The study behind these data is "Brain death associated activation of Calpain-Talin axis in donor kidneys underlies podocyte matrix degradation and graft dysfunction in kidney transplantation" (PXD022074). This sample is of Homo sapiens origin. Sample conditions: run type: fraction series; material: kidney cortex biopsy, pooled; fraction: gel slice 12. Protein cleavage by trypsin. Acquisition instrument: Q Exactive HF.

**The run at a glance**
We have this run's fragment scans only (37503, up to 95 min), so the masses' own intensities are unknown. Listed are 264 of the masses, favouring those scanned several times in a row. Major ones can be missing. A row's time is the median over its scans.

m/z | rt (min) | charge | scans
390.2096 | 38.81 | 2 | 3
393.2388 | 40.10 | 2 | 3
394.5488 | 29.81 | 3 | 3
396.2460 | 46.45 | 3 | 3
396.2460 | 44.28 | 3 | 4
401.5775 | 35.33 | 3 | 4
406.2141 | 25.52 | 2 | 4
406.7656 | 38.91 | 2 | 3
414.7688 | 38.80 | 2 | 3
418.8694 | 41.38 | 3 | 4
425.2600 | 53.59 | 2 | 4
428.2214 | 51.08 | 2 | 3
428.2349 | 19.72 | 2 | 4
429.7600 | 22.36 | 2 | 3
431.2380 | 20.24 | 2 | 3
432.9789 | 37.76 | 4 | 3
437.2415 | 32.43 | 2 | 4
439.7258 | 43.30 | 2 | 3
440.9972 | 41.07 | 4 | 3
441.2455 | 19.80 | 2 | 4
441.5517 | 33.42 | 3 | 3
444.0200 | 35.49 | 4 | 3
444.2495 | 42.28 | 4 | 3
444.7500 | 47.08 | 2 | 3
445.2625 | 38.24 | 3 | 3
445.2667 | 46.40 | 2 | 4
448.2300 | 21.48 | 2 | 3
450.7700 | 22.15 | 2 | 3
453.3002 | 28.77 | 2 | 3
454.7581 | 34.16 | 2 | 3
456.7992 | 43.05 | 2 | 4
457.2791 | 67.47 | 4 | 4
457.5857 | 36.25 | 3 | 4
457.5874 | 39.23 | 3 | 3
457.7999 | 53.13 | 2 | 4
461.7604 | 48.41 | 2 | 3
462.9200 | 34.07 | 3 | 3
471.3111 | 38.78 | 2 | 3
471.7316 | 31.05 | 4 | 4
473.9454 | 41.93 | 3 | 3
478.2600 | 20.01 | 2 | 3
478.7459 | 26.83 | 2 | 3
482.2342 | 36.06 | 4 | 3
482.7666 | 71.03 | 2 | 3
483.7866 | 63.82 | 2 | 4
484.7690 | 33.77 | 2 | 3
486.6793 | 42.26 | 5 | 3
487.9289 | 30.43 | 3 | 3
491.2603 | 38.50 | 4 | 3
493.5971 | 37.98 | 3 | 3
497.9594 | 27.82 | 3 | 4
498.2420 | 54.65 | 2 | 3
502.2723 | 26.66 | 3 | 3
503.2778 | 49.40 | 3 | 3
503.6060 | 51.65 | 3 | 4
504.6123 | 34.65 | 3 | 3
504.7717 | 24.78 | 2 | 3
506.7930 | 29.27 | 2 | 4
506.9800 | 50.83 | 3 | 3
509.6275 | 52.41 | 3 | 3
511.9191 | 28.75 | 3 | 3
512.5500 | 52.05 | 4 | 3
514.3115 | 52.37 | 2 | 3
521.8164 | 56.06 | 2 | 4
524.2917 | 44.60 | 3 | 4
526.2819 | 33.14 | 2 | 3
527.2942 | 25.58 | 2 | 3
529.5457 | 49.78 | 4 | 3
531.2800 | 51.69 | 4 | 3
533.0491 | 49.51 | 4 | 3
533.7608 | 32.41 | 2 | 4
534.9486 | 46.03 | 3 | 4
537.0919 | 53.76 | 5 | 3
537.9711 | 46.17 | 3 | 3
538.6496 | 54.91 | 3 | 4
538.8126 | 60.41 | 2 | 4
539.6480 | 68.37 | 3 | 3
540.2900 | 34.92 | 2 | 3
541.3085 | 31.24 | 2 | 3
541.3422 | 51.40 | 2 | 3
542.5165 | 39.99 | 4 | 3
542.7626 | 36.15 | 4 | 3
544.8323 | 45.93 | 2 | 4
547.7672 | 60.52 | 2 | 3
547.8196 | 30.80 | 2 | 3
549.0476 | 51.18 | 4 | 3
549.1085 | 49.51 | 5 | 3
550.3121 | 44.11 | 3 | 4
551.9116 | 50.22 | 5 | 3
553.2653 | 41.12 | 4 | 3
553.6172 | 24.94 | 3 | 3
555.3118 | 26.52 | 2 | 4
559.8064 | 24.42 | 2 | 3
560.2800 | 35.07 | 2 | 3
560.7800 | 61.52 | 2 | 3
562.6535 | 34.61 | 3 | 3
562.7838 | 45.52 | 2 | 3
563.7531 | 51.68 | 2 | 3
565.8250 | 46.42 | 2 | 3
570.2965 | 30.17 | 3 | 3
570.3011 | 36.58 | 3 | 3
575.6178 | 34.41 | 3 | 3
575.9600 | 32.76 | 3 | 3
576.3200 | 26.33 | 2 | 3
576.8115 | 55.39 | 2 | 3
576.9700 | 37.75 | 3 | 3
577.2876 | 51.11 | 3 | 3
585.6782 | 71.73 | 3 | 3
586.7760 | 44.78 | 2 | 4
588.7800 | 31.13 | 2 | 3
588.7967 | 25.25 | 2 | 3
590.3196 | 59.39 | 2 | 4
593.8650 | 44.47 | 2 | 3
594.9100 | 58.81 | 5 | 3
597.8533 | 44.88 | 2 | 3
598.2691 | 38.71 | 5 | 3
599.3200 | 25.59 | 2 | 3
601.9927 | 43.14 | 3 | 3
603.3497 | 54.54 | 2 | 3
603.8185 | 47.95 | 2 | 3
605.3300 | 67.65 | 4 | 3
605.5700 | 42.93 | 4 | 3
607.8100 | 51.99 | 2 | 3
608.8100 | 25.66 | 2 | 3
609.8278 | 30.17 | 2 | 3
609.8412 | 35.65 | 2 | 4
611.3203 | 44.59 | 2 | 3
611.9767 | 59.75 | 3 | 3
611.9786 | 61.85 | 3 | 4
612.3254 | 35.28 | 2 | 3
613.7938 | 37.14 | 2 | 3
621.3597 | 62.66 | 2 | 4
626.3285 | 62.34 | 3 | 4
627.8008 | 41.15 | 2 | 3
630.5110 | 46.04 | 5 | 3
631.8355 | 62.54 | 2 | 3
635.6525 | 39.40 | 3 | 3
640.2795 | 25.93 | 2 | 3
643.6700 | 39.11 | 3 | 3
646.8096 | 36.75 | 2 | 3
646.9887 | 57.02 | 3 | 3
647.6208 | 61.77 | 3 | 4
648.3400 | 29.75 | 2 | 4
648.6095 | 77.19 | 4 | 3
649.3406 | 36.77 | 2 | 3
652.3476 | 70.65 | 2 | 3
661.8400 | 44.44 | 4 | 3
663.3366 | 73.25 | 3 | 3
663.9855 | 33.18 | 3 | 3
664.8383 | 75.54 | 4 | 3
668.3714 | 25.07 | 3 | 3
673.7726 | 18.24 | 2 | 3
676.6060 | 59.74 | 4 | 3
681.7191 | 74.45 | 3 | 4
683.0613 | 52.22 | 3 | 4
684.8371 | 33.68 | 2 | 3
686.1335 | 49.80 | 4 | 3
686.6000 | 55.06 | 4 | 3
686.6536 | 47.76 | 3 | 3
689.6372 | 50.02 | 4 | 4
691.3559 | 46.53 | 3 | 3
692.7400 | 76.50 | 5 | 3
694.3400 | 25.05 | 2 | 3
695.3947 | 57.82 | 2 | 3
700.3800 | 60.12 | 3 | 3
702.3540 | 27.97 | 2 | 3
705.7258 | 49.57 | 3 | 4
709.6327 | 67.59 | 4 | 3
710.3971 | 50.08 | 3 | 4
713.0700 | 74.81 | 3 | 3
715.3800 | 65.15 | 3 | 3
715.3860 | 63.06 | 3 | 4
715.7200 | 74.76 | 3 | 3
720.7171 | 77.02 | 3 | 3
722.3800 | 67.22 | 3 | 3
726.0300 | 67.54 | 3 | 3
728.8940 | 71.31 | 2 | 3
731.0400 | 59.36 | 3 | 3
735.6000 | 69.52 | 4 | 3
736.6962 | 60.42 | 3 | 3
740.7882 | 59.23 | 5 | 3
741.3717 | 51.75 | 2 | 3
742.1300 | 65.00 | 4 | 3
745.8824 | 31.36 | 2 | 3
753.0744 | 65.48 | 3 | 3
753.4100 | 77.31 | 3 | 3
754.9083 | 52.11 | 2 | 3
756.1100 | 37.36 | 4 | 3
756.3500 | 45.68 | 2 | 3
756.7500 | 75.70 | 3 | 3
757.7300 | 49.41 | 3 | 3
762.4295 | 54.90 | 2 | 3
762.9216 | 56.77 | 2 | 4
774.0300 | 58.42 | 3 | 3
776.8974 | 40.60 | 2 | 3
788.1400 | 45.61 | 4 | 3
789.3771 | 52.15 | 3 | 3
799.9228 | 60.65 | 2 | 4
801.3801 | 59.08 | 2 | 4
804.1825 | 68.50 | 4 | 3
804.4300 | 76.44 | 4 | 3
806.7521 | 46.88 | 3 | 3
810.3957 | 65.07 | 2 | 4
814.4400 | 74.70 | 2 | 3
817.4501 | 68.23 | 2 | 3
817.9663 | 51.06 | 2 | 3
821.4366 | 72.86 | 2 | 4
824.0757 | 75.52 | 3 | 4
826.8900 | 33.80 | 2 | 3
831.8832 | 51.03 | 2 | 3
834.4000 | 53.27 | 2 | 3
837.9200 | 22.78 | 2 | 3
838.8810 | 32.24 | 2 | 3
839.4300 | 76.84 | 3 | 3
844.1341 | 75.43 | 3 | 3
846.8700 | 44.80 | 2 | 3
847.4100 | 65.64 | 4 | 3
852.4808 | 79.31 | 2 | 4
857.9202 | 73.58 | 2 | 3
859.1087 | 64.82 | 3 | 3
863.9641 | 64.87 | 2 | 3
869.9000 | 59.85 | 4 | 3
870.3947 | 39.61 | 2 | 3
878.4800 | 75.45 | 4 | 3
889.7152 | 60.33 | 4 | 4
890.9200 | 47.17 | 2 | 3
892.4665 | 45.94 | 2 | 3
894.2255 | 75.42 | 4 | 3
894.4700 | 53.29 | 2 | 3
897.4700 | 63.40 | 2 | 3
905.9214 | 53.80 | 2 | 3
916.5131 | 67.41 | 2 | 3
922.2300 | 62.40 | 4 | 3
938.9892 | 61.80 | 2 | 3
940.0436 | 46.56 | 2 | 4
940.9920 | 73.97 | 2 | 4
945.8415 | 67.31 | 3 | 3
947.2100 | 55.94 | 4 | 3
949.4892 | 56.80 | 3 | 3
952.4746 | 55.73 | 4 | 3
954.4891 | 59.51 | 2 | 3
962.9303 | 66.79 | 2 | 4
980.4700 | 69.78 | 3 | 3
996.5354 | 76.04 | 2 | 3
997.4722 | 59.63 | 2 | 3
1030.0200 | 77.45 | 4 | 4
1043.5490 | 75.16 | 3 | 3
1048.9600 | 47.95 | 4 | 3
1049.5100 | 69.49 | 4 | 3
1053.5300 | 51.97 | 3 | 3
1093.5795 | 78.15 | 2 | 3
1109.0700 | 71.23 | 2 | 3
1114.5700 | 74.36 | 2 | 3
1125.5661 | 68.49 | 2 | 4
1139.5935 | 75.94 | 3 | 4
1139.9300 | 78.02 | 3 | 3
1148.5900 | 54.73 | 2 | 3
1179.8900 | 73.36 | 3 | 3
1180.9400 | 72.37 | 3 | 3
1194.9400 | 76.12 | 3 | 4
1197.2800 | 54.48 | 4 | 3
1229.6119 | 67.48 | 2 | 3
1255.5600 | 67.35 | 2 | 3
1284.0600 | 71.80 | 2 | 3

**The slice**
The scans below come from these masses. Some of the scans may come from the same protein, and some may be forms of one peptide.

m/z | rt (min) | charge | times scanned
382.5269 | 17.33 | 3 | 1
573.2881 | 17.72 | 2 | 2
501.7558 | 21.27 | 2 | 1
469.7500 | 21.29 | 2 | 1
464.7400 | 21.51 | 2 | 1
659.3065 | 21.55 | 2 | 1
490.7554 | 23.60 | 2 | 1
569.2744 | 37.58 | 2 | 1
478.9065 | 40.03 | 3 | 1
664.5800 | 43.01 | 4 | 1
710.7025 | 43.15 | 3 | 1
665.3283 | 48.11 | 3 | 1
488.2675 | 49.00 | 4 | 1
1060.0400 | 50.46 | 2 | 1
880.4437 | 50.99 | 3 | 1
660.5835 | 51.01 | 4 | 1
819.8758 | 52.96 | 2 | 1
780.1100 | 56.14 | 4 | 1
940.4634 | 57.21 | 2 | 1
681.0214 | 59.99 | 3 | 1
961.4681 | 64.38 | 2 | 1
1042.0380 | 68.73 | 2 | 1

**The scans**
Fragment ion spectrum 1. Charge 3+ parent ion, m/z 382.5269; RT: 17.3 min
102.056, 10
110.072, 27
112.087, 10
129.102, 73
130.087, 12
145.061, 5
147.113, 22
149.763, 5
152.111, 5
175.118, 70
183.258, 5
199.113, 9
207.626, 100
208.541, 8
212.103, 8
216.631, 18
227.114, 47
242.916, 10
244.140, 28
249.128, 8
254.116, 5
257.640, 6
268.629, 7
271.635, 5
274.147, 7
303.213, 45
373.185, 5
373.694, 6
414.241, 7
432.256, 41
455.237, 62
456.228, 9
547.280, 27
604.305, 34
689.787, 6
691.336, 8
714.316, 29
Possible peptides:
1. SRPNSGDEKR (very strong, 99%)
Protein: Cytokine-like nuclear factor N-PAC (GLYR1, Q49A26)
Assignments: immonium E at 102.056, immonium R-NH3 at 112.087, int(SG) at 145.061, y2++ at 152.111, y1 at 175.118, y3-H2O++ at 207.626, int(PN) at 212.103, y3++ at 216.631, b2-NH3 at 227.114, b2 at 244.140, b5++ at 271.635, y4++ at 274.147, y2 at 303.213, y3-H2O at 414.241, y3 at 432.256, b4 at 455.237, y4 at 547.280, y5 at 604.305, y6 at 691.336, b7 at 714.316

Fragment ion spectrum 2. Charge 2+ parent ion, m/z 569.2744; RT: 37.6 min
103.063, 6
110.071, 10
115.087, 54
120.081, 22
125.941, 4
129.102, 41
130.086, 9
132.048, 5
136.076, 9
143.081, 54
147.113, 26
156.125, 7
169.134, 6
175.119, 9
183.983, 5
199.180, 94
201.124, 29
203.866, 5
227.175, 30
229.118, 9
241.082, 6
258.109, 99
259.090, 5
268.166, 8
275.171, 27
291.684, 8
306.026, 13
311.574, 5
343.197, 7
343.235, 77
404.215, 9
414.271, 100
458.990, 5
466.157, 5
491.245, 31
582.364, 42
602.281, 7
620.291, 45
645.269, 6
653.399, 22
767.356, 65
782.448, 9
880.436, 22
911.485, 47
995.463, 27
Possible peptides:
1. AADLFESEGAK (very strong, 99%)
Protein: Glutamyl-tRNA(Gln) amidotransferase subunit A, mitochondrial (QRSL1, Q9H0R6)
Assignments: a2 at 115.087, immonium F at 120.081, y1-H2O at 129.102, y1-NH3 at 130.086, b2 at 143.081, y1 at 147.113, y2-NH3 at 201.124, int(DL) at 229.118, b3 at 258.109, y3 at 275.171, y4 at 404.215, y5 at 491.245, y6-H2O at 602.281, y6 at 620.291, y7 at 767.356, y8 at 880.436, y9 at 995.463
Likely co-fragmented peptide: IIEEAPAPGIK [z=2] - b2 at 227.175, y4 at 414.271, y6 at 582.364, y7 at 653.399, y9 at 911.485

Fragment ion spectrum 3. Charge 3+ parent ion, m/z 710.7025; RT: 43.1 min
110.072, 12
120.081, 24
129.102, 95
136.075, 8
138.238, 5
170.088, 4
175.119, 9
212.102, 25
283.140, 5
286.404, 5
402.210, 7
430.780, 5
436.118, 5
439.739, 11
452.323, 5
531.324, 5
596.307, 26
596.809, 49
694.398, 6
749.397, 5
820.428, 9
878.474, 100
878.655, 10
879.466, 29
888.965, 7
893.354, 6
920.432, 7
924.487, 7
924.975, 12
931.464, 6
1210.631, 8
Possible peptides:
1. NPAAHC(cam)GLVGFKPSYGLVSR (strong, 90%)
Protein: Glutamyl-tRNA(Gln) amidotransferase subunit A, mitochondrial (QRSL1, Q9H0R6)
Assignments: immonium H at 110.072, immonium F at 120.081, immonium Y at 136.075, y1 at 175.119, b2 at 212.102, b3 at 283.140, y8++ at 439.739, y5 at 531.324, y6 at 694.398, y15++ at 820.428, y8 at 878.474, y16++ at 888.965, b9 at 920.432, y17++ at 924.487

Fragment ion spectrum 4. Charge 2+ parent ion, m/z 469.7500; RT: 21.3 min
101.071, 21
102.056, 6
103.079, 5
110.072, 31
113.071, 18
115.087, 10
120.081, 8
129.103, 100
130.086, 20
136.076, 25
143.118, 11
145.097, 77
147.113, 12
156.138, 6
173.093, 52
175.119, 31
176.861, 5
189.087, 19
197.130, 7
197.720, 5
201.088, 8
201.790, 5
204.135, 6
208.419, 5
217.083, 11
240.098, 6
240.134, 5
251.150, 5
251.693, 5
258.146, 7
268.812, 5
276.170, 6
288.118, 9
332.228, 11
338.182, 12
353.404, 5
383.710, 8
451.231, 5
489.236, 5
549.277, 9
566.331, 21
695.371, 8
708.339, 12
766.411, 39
Possible peptides:
1. TAAESFKGK (very strong, 99%)
Protein: Protein disulfide-isomerase (P4HB, P07237)
Assignments: immonium E at 102.056, immonium F at 120.081, y1-H2O at 129.103, y1-NH3 at 130.086, a2 at 145.097, y1 at 147.113, b2 at 173.093, y2 at 204.135, int(AES) at 288.118, y3 at 332.228, y7++ at 383.710, y5 at 566.331, y6 at 695.371, y7 at 766.411

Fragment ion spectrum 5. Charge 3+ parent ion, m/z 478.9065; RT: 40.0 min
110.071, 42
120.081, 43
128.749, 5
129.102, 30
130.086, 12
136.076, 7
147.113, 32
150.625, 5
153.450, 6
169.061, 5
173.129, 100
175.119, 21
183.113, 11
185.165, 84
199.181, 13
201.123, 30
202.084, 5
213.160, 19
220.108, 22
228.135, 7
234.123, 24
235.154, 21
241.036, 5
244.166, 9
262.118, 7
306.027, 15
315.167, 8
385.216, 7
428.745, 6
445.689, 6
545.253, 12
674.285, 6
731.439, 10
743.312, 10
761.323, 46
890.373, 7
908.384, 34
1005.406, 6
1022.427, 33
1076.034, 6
Possible peptides:
1. VLSLNFSEC(cam)HTK (very strong, 99%)
Protein: Ras GTPase-activating protein-binding protein 2 (G3BP2, Q9UN86)
Assignments: immonium H at 110.071, immonium F at 120.081, y1-H2O at 129.102, y1-NH3 at 130.086, y1 at 147.113, int(LS-CO) at 173.129, int(LS-H2O) at 183.113, a2 at 185.165, int(LS) at 201.123, b2 at 213.160, int(LN) at 228.135, int(NF-CO) at 234.123, int(NF) at 262.118, int(SLN) at 315.167, y3 at 385.216, y7-H2O++ at 445.689, y4 at 545.253, y5 at 674.285, y6-H2O at 743.312, y6 at 761.323, y7-H2O at 890.373, y7 at 908.384, y8-NH3 at 1005.406, y8 at 1022.427

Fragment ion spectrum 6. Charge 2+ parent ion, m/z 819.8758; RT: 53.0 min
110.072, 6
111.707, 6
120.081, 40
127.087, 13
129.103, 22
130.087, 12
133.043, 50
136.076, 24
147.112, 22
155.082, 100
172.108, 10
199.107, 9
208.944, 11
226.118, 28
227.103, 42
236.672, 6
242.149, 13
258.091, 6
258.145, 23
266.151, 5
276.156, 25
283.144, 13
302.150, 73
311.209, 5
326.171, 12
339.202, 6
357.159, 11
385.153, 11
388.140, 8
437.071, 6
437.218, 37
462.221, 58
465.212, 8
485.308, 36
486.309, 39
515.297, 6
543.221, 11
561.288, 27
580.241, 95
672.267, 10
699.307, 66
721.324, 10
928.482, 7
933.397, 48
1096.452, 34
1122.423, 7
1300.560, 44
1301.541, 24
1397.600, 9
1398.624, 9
Possible peptides:
1. AGLPGFYDPC(cam)VGEEK (very strong, 99%)
Protein: DnaJ homolog subfamily C member 11 (DNAJC11, Q9NVH1)
Assignments: immonium F at 120.081, y1-H2O at 129.103, y1-NH3 at 130.087, immonium C(cam) at 133.043, immonium Y at 136.076, y1 at 147.112, b3 at 242.149, y2-H2O at 258.145, y2 at 276.156, int(PGF) at 302.150, a4 at 311.209, b4 at 339.202, int(PC(cam)V) at 357.159, y4 at 462.221, int(PGFY) at 465.212, int(PC(cam)VGE) at 543.221, y5 at 561.288, int(PGFYD) at 580.241, int(PC(cam)VGEE) at 672.267, y12++ at 699.307, y6 at 721.324, y8 at 933.397, y9 at 1096.452, y11 at 1300.560, y12 at 1397.600

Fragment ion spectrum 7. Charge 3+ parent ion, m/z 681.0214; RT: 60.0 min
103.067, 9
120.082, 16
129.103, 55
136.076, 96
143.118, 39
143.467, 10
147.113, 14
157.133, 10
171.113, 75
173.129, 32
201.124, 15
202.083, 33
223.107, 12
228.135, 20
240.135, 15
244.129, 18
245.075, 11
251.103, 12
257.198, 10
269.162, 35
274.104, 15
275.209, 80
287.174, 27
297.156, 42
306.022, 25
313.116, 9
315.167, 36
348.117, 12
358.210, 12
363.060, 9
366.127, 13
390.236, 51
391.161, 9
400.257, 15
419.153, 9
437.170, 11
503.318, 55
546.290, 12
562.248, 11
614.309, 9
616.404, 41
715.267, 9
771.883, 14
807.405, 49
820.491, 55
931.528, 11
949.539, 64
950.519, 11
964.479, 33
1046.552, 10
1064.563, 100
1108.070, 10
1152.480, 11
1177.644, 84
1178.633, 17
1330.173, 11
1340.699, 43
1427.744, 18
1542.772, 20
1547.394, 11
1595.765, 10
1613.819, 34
Possible peptides:
1. LGGSLADSYLDEGFLLDKK (very strong, 99%)
Protein: T-complex protein 1 subunit beta (CCT2, P78371)
Assignments: immonium F at 120.082, y1-H2O at 129.103, immonium Y at 136.076, a2 at 143.118, y1 at 147.113, b2 at 171.113, int(SL-CO) at 173.129, int(SL) at 201.124, int(GGS) at 202.083, int(SY-CO) at 223.107, b3 at 228.135, int(DK) at 244.129, int(DE) at 245.075, int(SY) at 251.103, y2-H2O at 257.198, int(ADS) at 274.104, y2 at 275.209, a4 at 287.174, b4-H2O at 297.156, b4 at 315.167, int(DSY-H2O) at 348.117, int(DSY) at 366.127, y3 at 390.236, int(ADSY) at 437.170, y4 at 503.318, b7 at 614.309, y5 at 616.404, y13++ at 771.883, y14++ at 807.405, y7 at 820.491, y8-H2O at 931.528, y8 at 949.539, y18++ at 964.479, y9-H2O at 1046.552, y9 at 1064.563, y10 at 1177.644, y11 at 1340.699, y12 at 1427.744, y13 at 1542.772, y14 at 1613.819

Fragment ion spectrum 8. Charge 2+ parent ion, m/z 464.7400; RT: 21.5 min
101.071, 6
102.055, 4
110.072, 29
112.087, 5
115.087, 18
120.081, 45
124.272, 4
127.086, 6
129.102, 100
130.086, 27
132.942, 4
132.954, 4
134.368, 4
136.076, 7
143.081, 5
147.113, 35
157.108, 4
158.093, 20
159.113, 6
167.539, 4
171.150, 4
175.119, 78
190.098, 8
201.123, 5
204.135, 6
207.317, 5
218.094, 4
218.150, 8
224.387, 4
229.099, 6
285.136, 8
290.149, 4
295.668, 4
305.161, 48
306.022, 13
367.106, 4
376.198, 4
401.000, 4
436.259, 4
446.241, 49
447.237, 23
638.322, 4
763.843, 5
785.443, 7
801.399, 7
Possible peptides: unidentified

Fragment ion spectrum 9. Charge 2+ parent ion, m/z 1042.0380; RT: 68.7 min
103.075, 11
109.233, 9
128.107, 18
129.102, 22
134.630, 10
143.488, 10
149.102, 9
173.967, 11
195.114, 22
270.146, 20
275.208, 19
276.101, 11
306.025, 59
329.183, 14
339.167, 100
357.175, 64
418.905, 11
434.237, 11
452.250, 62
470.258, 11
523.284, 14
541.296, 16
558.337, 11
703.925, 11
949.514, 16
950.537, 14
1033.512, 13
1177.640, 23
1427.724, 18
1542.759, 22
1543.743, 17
Possible peptides:
1. (ac)-LGGSLADSYLDEGFLLDKK (weak, 40%)
2. another sequence or form (weak, 60%)
Protein: T-complex protein 1 subunit beta (CCT2, P78371), if the peptide is right
Assignments: a1 at 128.107, y1-H2O at 129.102, b2-H2O at 195.114, b3 at 270.146, y2 at 275.208, a4 at 329.183, b4-H2O at 339.167, b4 at 357.175, b5-H2O at 452.250, b5 at 470.258, b6-H2O at 523.284, b6 at 541.296, p-NH3++ at 1033.512, y10 at 1177.640, y12 at 1427.724, y13 at 1542.759

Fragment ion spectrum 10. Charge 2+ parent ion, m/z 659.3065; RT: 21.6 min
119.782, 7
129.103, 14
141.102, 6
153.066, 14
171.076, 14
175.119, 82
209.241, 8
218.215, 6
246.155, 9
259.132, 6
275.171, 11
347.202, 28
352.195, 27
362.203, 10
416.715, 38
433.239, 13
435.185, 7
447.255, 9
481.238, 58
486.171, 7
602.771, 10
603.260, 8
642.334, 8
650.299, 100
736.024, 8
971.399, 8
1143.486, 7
Possible peptides:
1. (ac)-AGADEERAETAR (moderate, 80%)
2. another sequence or form (very weak, 20%)
Protein: T-complex protein 1 subunit beta (CCT2, P78371), if the peptide is right
Assignments: b2-H2O at 153.066, b2 at 171.076, y1 at 175.119, y2 at 246.155, y3 at 347.202, y6++ at 352.195, y7++ at 416.715, y8++ at 481.238, p-H2O++ at 650.299, b9 at 971.399, b11 at 1143.486

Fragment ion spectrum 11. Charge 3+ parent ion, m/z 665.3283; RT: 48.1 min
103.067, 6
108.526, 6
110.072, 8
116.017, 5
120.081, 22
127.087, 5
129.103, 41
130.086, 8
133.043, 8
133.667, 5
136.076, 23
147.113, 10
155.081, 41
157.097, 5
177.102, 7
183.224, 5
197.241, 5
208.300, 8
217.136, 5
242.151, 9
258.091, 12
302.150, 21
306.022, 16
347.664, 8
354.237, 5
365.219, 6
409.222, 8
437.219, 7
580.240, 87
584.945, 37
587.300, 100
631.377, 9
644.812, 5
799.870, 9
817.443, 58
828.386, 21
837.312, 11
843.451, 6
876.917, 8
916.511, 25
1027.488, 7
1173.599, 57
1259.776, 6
Against scan 6, this peptide measures about 355.23 Da heavier. Recurring here: scan 6's b3 and y1. Shifted by that mass, divided by the ion's charge: that scan's y2 to 631.377 (y5 here), y4 to 817.443 (y7 here), y5 to 916.511 (y8 here), y12++ to 876.917 (y15++ here).
Possible peptides:
1. AGLPGFYDPC(cam)VGEEKNLK (very strong, 99%)
Protein: DnaJ homolog subfamily C member 11 (DNAJC11, Q9NVH1)
Assignments: immonium F at 120.081, int(PG-CO) at 127.087, y1-H2O at 129.103, y1-NH3 at 130.086, immonium C(cam) at 133.043, immonium Y at 136.076, y1 at 147.113, int(PG) at 155.081, int(VG) at 157.097, b3 at 242.151, int(PC(cam)) at 258.091, int(PGF) at 302.150, y7++ at 409.222, int(PGFYD) at 580.240, y15+++ at 584.945, y10++ at 587.300, y5 at 631.377, y11++ at 644.812, y13++ at 799.870, y7 at 817.443, y14++ at 828.386, y15++ at 876.917, y8 at 916.511, y10 at 1173.599

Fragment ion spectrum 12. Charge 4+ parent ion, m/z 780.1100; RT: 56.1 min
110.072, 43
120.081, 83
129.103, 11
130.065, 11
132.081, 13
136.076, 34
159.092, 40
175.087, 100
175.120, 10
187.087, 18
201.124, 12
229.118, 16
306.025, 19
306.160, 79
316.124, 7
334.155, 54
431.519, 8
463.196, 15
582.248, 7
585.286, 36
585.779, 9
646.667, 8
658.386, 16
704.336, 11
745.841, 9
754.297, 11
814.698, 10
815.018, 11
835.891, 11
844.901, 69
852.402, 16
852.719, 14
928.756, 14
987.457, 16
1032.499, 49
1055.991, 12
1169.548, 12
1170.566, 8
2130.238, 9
Possible peptides: no peptide assigned

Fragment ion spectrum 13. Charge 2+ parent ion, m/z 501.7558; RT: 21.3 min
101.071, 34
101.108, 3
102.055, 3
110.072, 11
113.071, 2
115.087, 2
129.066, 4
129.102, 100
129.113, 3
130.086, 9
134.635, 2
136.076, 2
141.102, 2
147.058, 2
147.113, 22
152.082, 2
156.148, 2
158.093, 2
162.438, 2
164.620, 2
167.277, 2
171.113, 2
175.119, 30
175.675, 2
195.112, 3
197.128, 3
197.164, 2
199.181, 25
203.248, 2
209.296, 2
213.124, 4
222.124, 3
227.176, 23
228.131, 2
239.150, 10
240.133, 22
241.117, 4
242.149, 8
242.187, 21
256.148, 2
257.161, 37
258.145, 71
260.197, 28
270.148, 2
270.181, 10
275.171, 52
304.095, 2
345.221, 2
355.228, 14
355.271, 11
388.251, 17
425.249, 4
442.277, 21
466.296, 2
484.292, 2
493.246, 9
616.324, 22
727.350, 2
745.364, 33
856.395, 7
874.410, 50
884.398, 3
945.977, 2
Possible peptides:
1. KEEC(pam)PAVR (strong, 90%)
Protein: Protein disulfide-isomerase (P4HB, P07237)
Assignments: a1 at 101.108, immonium E at 102.055, immonium R at 129.113, y1-NH3 at 158.093, int(AV) at 171.113, y1 at 175.119, b2-H2O at 240.133, b2-NH3 at 241.117, y2-NH3 at 257.161, b2 at 258.145, int(EC(pam)) at 304.095, y3 at 345.221, y4-NH3 at 425.249, y4 at 442.277, p-NH3++ at 493.246, y5 at 616.324, y6-H2O at 727.350, y6 at 745.364, y7-H2O at 856.395, y7 at 874.410

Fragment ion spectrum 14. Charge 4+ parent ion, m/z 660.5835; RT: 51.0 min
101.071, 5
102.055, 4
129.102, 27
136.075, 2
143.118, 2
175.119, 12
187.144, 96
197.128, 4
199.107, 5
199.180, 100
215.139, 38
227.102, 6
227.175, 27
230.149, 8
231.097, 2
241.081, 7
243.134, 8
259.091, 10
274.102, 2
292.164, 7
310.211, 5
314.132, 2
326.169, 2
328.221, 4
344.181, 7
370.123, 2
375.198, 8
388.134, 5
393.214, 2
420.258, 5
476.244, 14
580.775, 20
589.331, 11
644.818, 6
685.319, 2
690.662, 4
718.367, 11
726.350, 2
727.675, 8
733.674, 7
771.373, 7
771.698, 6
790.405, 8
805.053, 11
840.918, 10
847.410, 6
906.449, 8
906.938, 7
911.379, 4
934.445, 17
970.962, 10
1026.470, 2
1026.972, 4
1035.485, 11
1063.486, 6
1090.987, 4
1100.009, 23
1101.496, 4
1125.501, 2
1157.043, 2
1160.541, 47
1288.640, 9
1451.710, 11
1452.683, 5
Possible peptides:
1. LITLEEEMTKYKPESEELTAER (very strong, 99%)
Protein: Protein disulfide-isomerase (P4HB, P07237)
Assignments: immonium E at 102.055, immonium Y at 136.075, y1 at 175.119, int(IT-CO) at 187.144, int(IT-H2O) at 197.128, int(PE-CO) at 199.107, a2 at 199.180, int(IT) at 215.139, int(PE) at 227.102, b2 at 227.175, int(TK) at 230.149, int(EE-CO) at 231.097, int(EE-H2O) at 241.081, int(LE) at 243.134, int(EE) at 259.091, int(KY) at 292.164, b3-H2O at 310.211, int(PES) at 314.132, int(TLE-H2O) at 326.169, b3 at 328.221, int(TLE) at 344.181, int(EEE-H2O) at 370.123, y3 at 375.198, int(EEE) at 388.134, int(TKY) at 393.214, int(KYK) at 420.258, y4 at 476.244, y10++ at 580.775, y5 at 589.331, y11++ at 644.818, y17+++ at 690.662, y6 at 718.367, y12++ at 726.350, y18+++ at 733.674, y19+++ at 771.373, y13++ at 790.405, y20+++ at 805.053, y14++ at 840.918, y7 at 847.410, y15++ at 906.449, y8 at 934.445, y16++ at 970.962, y17-H2O++ at 1026.470, y17-NH3++ at 1026.972, y17++ at 1035.485, y9 at 1063.486, y18-H2O++ at 1090.987, y18++ at 1100.009, y10 at 1160.541, y11 at 1288.640, y12 at 1451.710

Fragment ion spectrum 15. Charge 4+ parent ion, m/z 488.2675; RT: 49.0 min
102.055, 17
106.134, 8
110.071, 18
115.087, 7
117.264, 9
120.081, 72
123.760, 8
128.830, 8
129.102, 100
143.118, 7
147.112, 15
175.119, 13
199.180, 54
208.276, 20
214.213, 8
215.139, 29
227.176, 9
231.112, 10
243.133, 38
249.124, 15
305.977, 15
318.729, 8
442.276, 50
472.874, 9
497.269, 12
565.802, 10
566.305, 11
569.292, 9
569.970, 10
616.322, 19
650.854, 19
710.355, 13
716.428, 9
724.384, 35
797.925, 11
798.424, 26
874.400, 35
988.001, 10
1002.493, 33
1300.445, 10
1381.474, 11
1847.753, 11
Against scan 13, this peptide measures about 947.54 Da heavier. Recurring here: scan 13's y1, y4, y5 and y7.
Possible peptides:
1. ILEFFGLKKEEC(pam)PAVR (strong, 90%)
Protein: Protein disulfide-isomerase (P4HB, P07237)
Assignments: immonium E at 102.055, immonium F at 120.081, y1 at 175.119, a2 at 199.180, int(LE-CO) at 215.139, b2 at 227.176, int(LE) at 243.133, y4 at 442.276, y9++ at 565.802, y9++ iso1 at 566.305, y5 at 616.322, y11++ at 650.854, y12++ at 724.384, y13++ at 797.925, y7 at 874.400, y8 at 1002.493

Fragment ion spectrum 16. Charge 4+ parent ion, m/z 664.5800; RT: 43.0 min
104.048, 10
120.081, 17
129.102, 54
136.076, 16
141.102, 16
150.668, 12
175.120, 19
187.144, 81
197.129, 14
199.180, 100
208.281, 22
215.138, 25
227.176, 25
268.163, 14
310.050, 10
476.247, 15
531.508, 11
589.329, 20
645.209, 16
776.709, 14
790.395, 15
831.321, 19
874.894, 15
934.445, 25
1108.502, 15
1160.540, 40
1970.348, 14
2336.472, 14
Compared with scan 14, the neutral mass is about 15.99 Da heavier. Recurring here: that scan's b2, y1, y4, y5, y8, y10 and y13++. Moved by the same mass, divided by the ion's charge: scan 14's y19+++ to 776.709.
Possible peptides:
1. LITLEEEM(ox)TKYKPESEELTAER (strong, 90%)
Protein: Protein disulfide-isomerase (P4HB, P07237)
Assignments: immonium Y at 136.076, y1 at 175.120, int(IT-CO) at 187.144, int(IT-H2O) at 197.129, a2 at 199.180, int(IT) at 215.138, b2 at 227.176, y4 at 476.247, y5 at 589.329, y19+++ at 776.709, y13++ at 790.395, y8 at 934.445, y10 at 1160.540

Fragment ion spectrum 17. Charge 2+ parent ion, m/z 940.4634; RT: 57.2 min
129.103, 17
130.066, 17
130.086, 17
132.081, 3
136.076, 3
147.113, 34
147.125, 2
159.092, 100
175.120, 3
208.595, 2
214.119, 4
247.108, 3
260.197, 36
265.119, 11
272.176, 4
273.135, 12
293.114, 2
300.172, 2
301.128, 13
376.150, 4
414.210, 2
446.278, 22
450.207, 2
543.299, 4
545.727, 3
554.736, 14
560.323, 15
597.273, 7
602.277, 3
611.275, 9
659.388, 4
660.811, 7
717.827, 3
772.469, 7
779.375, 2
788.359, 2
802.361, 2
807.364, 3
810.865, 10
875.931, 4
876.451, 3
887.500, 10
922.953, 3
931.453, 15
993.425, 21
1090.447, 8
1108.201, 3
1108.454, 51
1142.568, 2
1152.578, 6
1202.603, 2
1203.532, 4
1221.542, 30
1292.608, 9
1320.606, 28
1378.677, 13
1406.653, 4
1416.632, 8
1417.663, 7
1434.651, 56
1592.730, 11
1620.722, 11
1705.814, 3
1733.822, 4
Possible peptides:
1. EYTAGREADDIVNWLK (very strong, 99%)
Protein: Protein disulfide-isomerase (P4HB, P07237)
Assignments: y1-H2O at 129.103, y1-NH3 at 130.086, immonium Y at 136.076, y1 at 147.113, immonium W at 159.092, int(VN) at 214.119, y2 at 260.197, a2 at 265.119, int(WL-CO) at 272.176, int(NW-CO) at 273.135, b2 at 293.114, int(WL) at 300.172, int(NW) at 301.128, b3-H2O at 376.150, int(AGRE) at 414.210, y3 at 446.278, y4-NH3 at 543.299, b10-H2O++ at 545.727, b10++ at 554.736, y4 at 560.323, b11-H2O++ at 602.277, b11++ at 611.275, y5 at 659.388, b12++ at 660.811, b13++ at 717.827, y6 at 772.469, b14-NH3++ at 802.361, b7 at 807.364, b14++ at 810.865, y15++ at 875.931, y7 at 887.500, p-H2O++ at 931.453, b9 at 993.425, b10-H2O at 1090.447, b10 at 1108.454, y10 at 1202.603, b11-H2O at 1203.532, b11 at 1221.542, a12 at 1292.608, b12 at 1320.606, a13 at 1406.653, b13-H2O at 1416.632, b13 at 1434.651, a14 at 1592.730, b14 at 1620.722, a15 at 1705.814, b15 at 1733.822

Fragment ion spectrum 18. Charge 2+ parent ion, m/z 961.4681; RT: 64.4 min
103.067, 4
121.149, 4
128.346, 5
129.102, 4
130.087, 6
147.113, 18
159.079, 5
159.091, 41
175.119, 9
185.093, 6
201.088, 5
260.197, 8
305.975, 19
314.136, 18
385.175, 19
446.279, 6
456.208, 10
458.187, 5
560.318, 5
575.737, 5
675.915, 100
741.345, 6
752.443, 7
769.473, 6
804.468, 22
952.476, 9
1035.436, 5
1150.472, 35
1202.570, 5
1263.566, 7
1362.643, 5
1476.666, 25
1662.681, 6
Possible peptides: none found

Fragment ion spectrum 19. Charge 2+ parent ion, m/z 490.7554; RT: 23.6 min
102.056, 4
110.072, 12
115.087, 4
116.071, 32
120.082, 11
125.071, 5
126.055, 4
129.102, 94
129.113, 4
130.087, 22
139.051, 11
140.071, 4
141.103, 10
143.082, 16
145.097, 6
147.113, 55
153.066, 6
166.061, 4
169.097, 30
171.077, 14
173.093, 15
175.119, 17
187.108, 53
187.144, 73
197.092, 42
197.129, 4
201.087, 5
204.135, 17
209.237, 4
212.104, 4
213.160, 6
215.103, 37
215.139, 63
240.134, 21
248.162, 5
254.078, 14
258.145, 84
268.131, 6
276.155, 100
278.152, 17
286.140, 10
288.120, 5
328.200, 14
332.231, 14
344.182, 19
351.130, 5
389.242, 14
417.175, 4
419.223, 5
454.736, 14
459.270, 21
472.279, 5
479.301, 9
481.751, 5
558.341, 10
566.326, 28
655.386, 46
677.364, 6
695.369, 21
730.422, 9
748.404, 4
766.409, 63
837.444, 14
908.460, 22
Relative to scan 4, the neutral mass is about 42.01 Da heavier. Recurring here: that scan's y1, y2, y3, y5, y6 and y7. Shifted by that mass: that scan's b2 to 215.103.
Possible peptides:
1. (ac)-TAAESFKGK (strong, 85%)
2. another sequence or form (very weak, 15%)
Protein: Protein disulfide-isomerase (P4HB, P07237)
Assignments: immonium E at 102.056, int(AA-CO) at 115.087, a1 at 116.071, immonium F at 120.082, y1-H2O at 129.102, y1-NH3 at 130.087, int(AA) at 143.082, y1 at 147.113, int(AE-CO) at 173.093, a2 at 187.108, b2-H2O at 197.092, int(AE) at 201.087, y2 at 204.135, b2 at 215.103, a3 at 258.145, b3-H2O at 268.131, b3 at 286.140, int(AES) at 288.120, y3 at 332.231, y8++ at 419.223, y4 at 479.301, p-H2O++ at 481.751, y5 at 566.326, y6-H2O at 677.364, y6 at 695.369, y7-H2O at 748.404, y7 at 766.409, y8 at 837.444

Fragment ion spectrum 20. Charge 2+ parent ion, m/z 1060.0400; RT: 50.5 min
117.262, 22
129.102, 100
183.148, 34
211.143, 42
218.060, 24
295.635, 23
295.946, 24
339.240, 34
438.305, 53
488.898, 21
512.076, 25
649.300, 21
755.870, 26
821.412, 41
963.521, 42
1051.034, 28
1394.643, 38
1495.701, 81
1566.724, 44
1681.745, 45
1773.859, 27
Possible peptides:
1. (+26)-LAKVDATEESDLAQQYGVR (weak, 40%)
2. another sequence or form (weak, 60%)
Protein: Protein disulfide-isomerase (P4HB, P07237), if the peptide is right
Assignments: a2 at 183.148, b2 at 211.143, b3 at 339.240, b4 at 438.305, y7 at 821.412, p-H2O++ at 1051.034, y12 at 1394.643, y13 at 1495.701, y14 at 1566.724, y15 at 1681.745

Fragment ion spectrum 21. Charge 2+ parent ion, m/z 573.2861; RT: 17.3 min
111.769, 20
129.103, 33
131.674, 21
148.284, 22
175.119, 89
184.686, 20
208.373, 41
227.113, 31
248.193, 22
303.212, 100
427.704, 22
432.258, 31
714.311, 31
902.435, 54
Same neutral mass as scan 1, at another charge and at about the same time. Recurring here: scan 1's b7, y1, y2 and y3.
Possible peptides:
1. SRPNSGDEKR (strong, 90%)
Protein: Cytokine-like nuclear factor N-PAC (GLYR1, Q49A26)
Assignments: y1 at 175.119, b2-NH3 at 227.113, y2 at 303.212, y3 at 432.258, b7 at 714.311, y8 at 902.435

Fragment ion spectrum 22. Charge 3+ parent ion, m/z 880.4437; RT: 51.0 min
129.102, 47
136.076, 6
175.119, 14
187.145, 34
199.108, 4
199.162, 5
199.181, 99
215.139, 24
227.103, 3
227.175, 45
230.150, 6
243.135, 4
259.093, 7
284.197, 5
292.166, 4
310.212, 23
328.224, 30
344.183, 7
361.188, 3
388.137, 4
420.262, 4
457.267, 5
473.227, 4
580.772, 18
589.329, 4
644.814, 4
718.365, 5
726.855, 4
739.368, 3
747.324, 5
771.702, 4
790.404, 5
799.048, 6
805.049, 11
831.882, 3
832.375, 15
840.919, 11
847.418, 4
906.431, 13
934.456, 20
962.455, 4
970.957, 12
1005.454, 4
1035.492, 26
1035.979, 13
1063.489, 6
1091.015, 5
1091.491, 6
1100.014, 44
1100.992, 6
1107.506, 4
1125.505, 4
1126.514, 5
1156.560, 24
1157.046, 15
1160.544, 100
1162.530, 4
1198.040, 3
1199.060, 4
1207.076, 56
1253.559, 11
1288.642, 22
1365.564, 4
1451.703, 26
The same neutral mass as scan 14, at another charge and at about the same time. Recurring here: that scan's y12, y13++, y14++, y15++, y16++, y17++, y18++ and y20+++.
Possible peptides:
1. LITLEEEMTKYKPESEELTAER (very strong, 99%)
Protein: Protein disulfide-isomerase (P4HB, P07237)
Assignments: immonium Y at 136.076, y1 at 175.119, int(IT-CO) at 187.145, int(PE-CO) at 199.108, a2 at 199.181, int(IT) at 215.139, int(PE) at 227.103, b2 at 227.175, int(TK) at 230.150, int(LE) at 243.135, int(EE) at 259.093, int(KY) at 292.166, b3-H2O at 310.212, b3 at 328.224, int(TLE) at 344.183, int(MTK) at 361.188, int(EEE) at 388.137, int(KYK) at 420.262, int(ITLE) at 457.267, int(TLEE) at 473.227, y10++ at 580.772, y5 at 589.329, y11++ at 644.814, y6 at 718.365, y13++ at 790.404, y20+++ at 805.049, y14++ at 840.919, y7 at 847.418, y15++ at 906.431, y8 at 934.456, y16-NH3++ at 962.455, y16++ at 970.957, y17++ at 1035.492, y9 at 1063.489, y18-H2O++ at 1091.015, y18-NH3++ at 1091.491, y18++ at 1100.014, y19++ at 1156.560, y10 at 1160.544, y20++ at 1207.076, y11 at 1288.642, y12 at 1451.703

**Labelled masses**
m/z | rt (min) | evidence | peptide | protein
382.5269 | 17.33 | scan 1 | SRPNSGDEKR | GLYR1
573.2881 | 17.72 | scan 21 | SRPNSGDEKR | GLYR1
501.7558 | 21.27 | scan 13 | KEEC(pam)PAVR | P4HB
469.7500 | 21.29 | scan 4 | TAAESFKGK | P4HB
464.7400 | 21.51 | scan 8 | no label | -
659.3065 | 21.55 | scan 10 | (ac)-AGADEERAETAR (uncertain) | CCT2, if the peptide is right
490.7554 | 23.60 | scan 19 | (ac)-TAAESFKGK | P4HB
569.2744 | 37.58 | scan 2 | AADLFESEGAK | QRSL1
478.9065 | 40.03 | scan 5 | VLSLNFSEC(cam)HTK | G3BP2
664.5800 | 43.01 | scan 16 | LITLEEEM(ox)TKYKPESEELTAER | P4HB
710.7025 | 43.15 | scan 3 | NPAAHC(cam)GLVGFKPSYGLVSR | QRSL1
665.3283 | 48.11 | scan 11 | AGLPGFYDPC(cam)VGEEKNLK | DNAJC11
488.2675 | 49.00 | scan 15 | ILEFFGLKKEEC(pam)PAVR | P4HB
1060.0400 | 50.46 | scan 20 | (+26)-LAKVDATEESDLAQQYGVR (only a guess) | P4HB, if the peptide is right
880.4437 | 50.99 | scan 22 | LITLEEEMTKYKPESEELTAER | P4HB
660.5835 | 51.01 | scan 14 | LITLEEEMTKYKPESEELTAER | P4HB
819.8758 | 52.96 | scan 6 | AGLPGFYDPC(cam)VGEEK | DNAJC11
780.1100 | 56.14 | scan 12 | no label | -
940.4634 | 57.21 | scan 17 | EYTAGREADDIVNWLK | P4HB
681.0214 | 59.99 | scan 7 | LGGSLADSYLDEGFLLDKK | CCT2
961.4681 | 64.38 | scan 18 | no label | -
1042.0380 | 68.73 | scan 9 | (ac)-LGGSLADSYLDEGFLLDKK (only a guess) | CCT2, if the peptide is right

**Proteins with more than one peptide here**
- Scans 2 and 3: 2 peptides of Glutamyl-tRNA(Gln) amidotransferase subunit A, mitochondrial (QRSL1, Q9H0R6). These scans cover residues 198-217 and 301-311 of its 528 residues.
- Scans 4, 13, 14, 15, 16, 17, 19 and 22: 5 peptides of Protein disulfide-isomerase (P4HB, P07237). These scans cover residues 115-130, 277-285 and 301-338 of its 508 residues. Scan 20 may belong here too.
- Scans 6 and 11: 2 peptides of DnaJ homolog subfamily C member 11 (DNAJC11, Q9NVH1). These scans cover residues 509-526 of its 559 residues.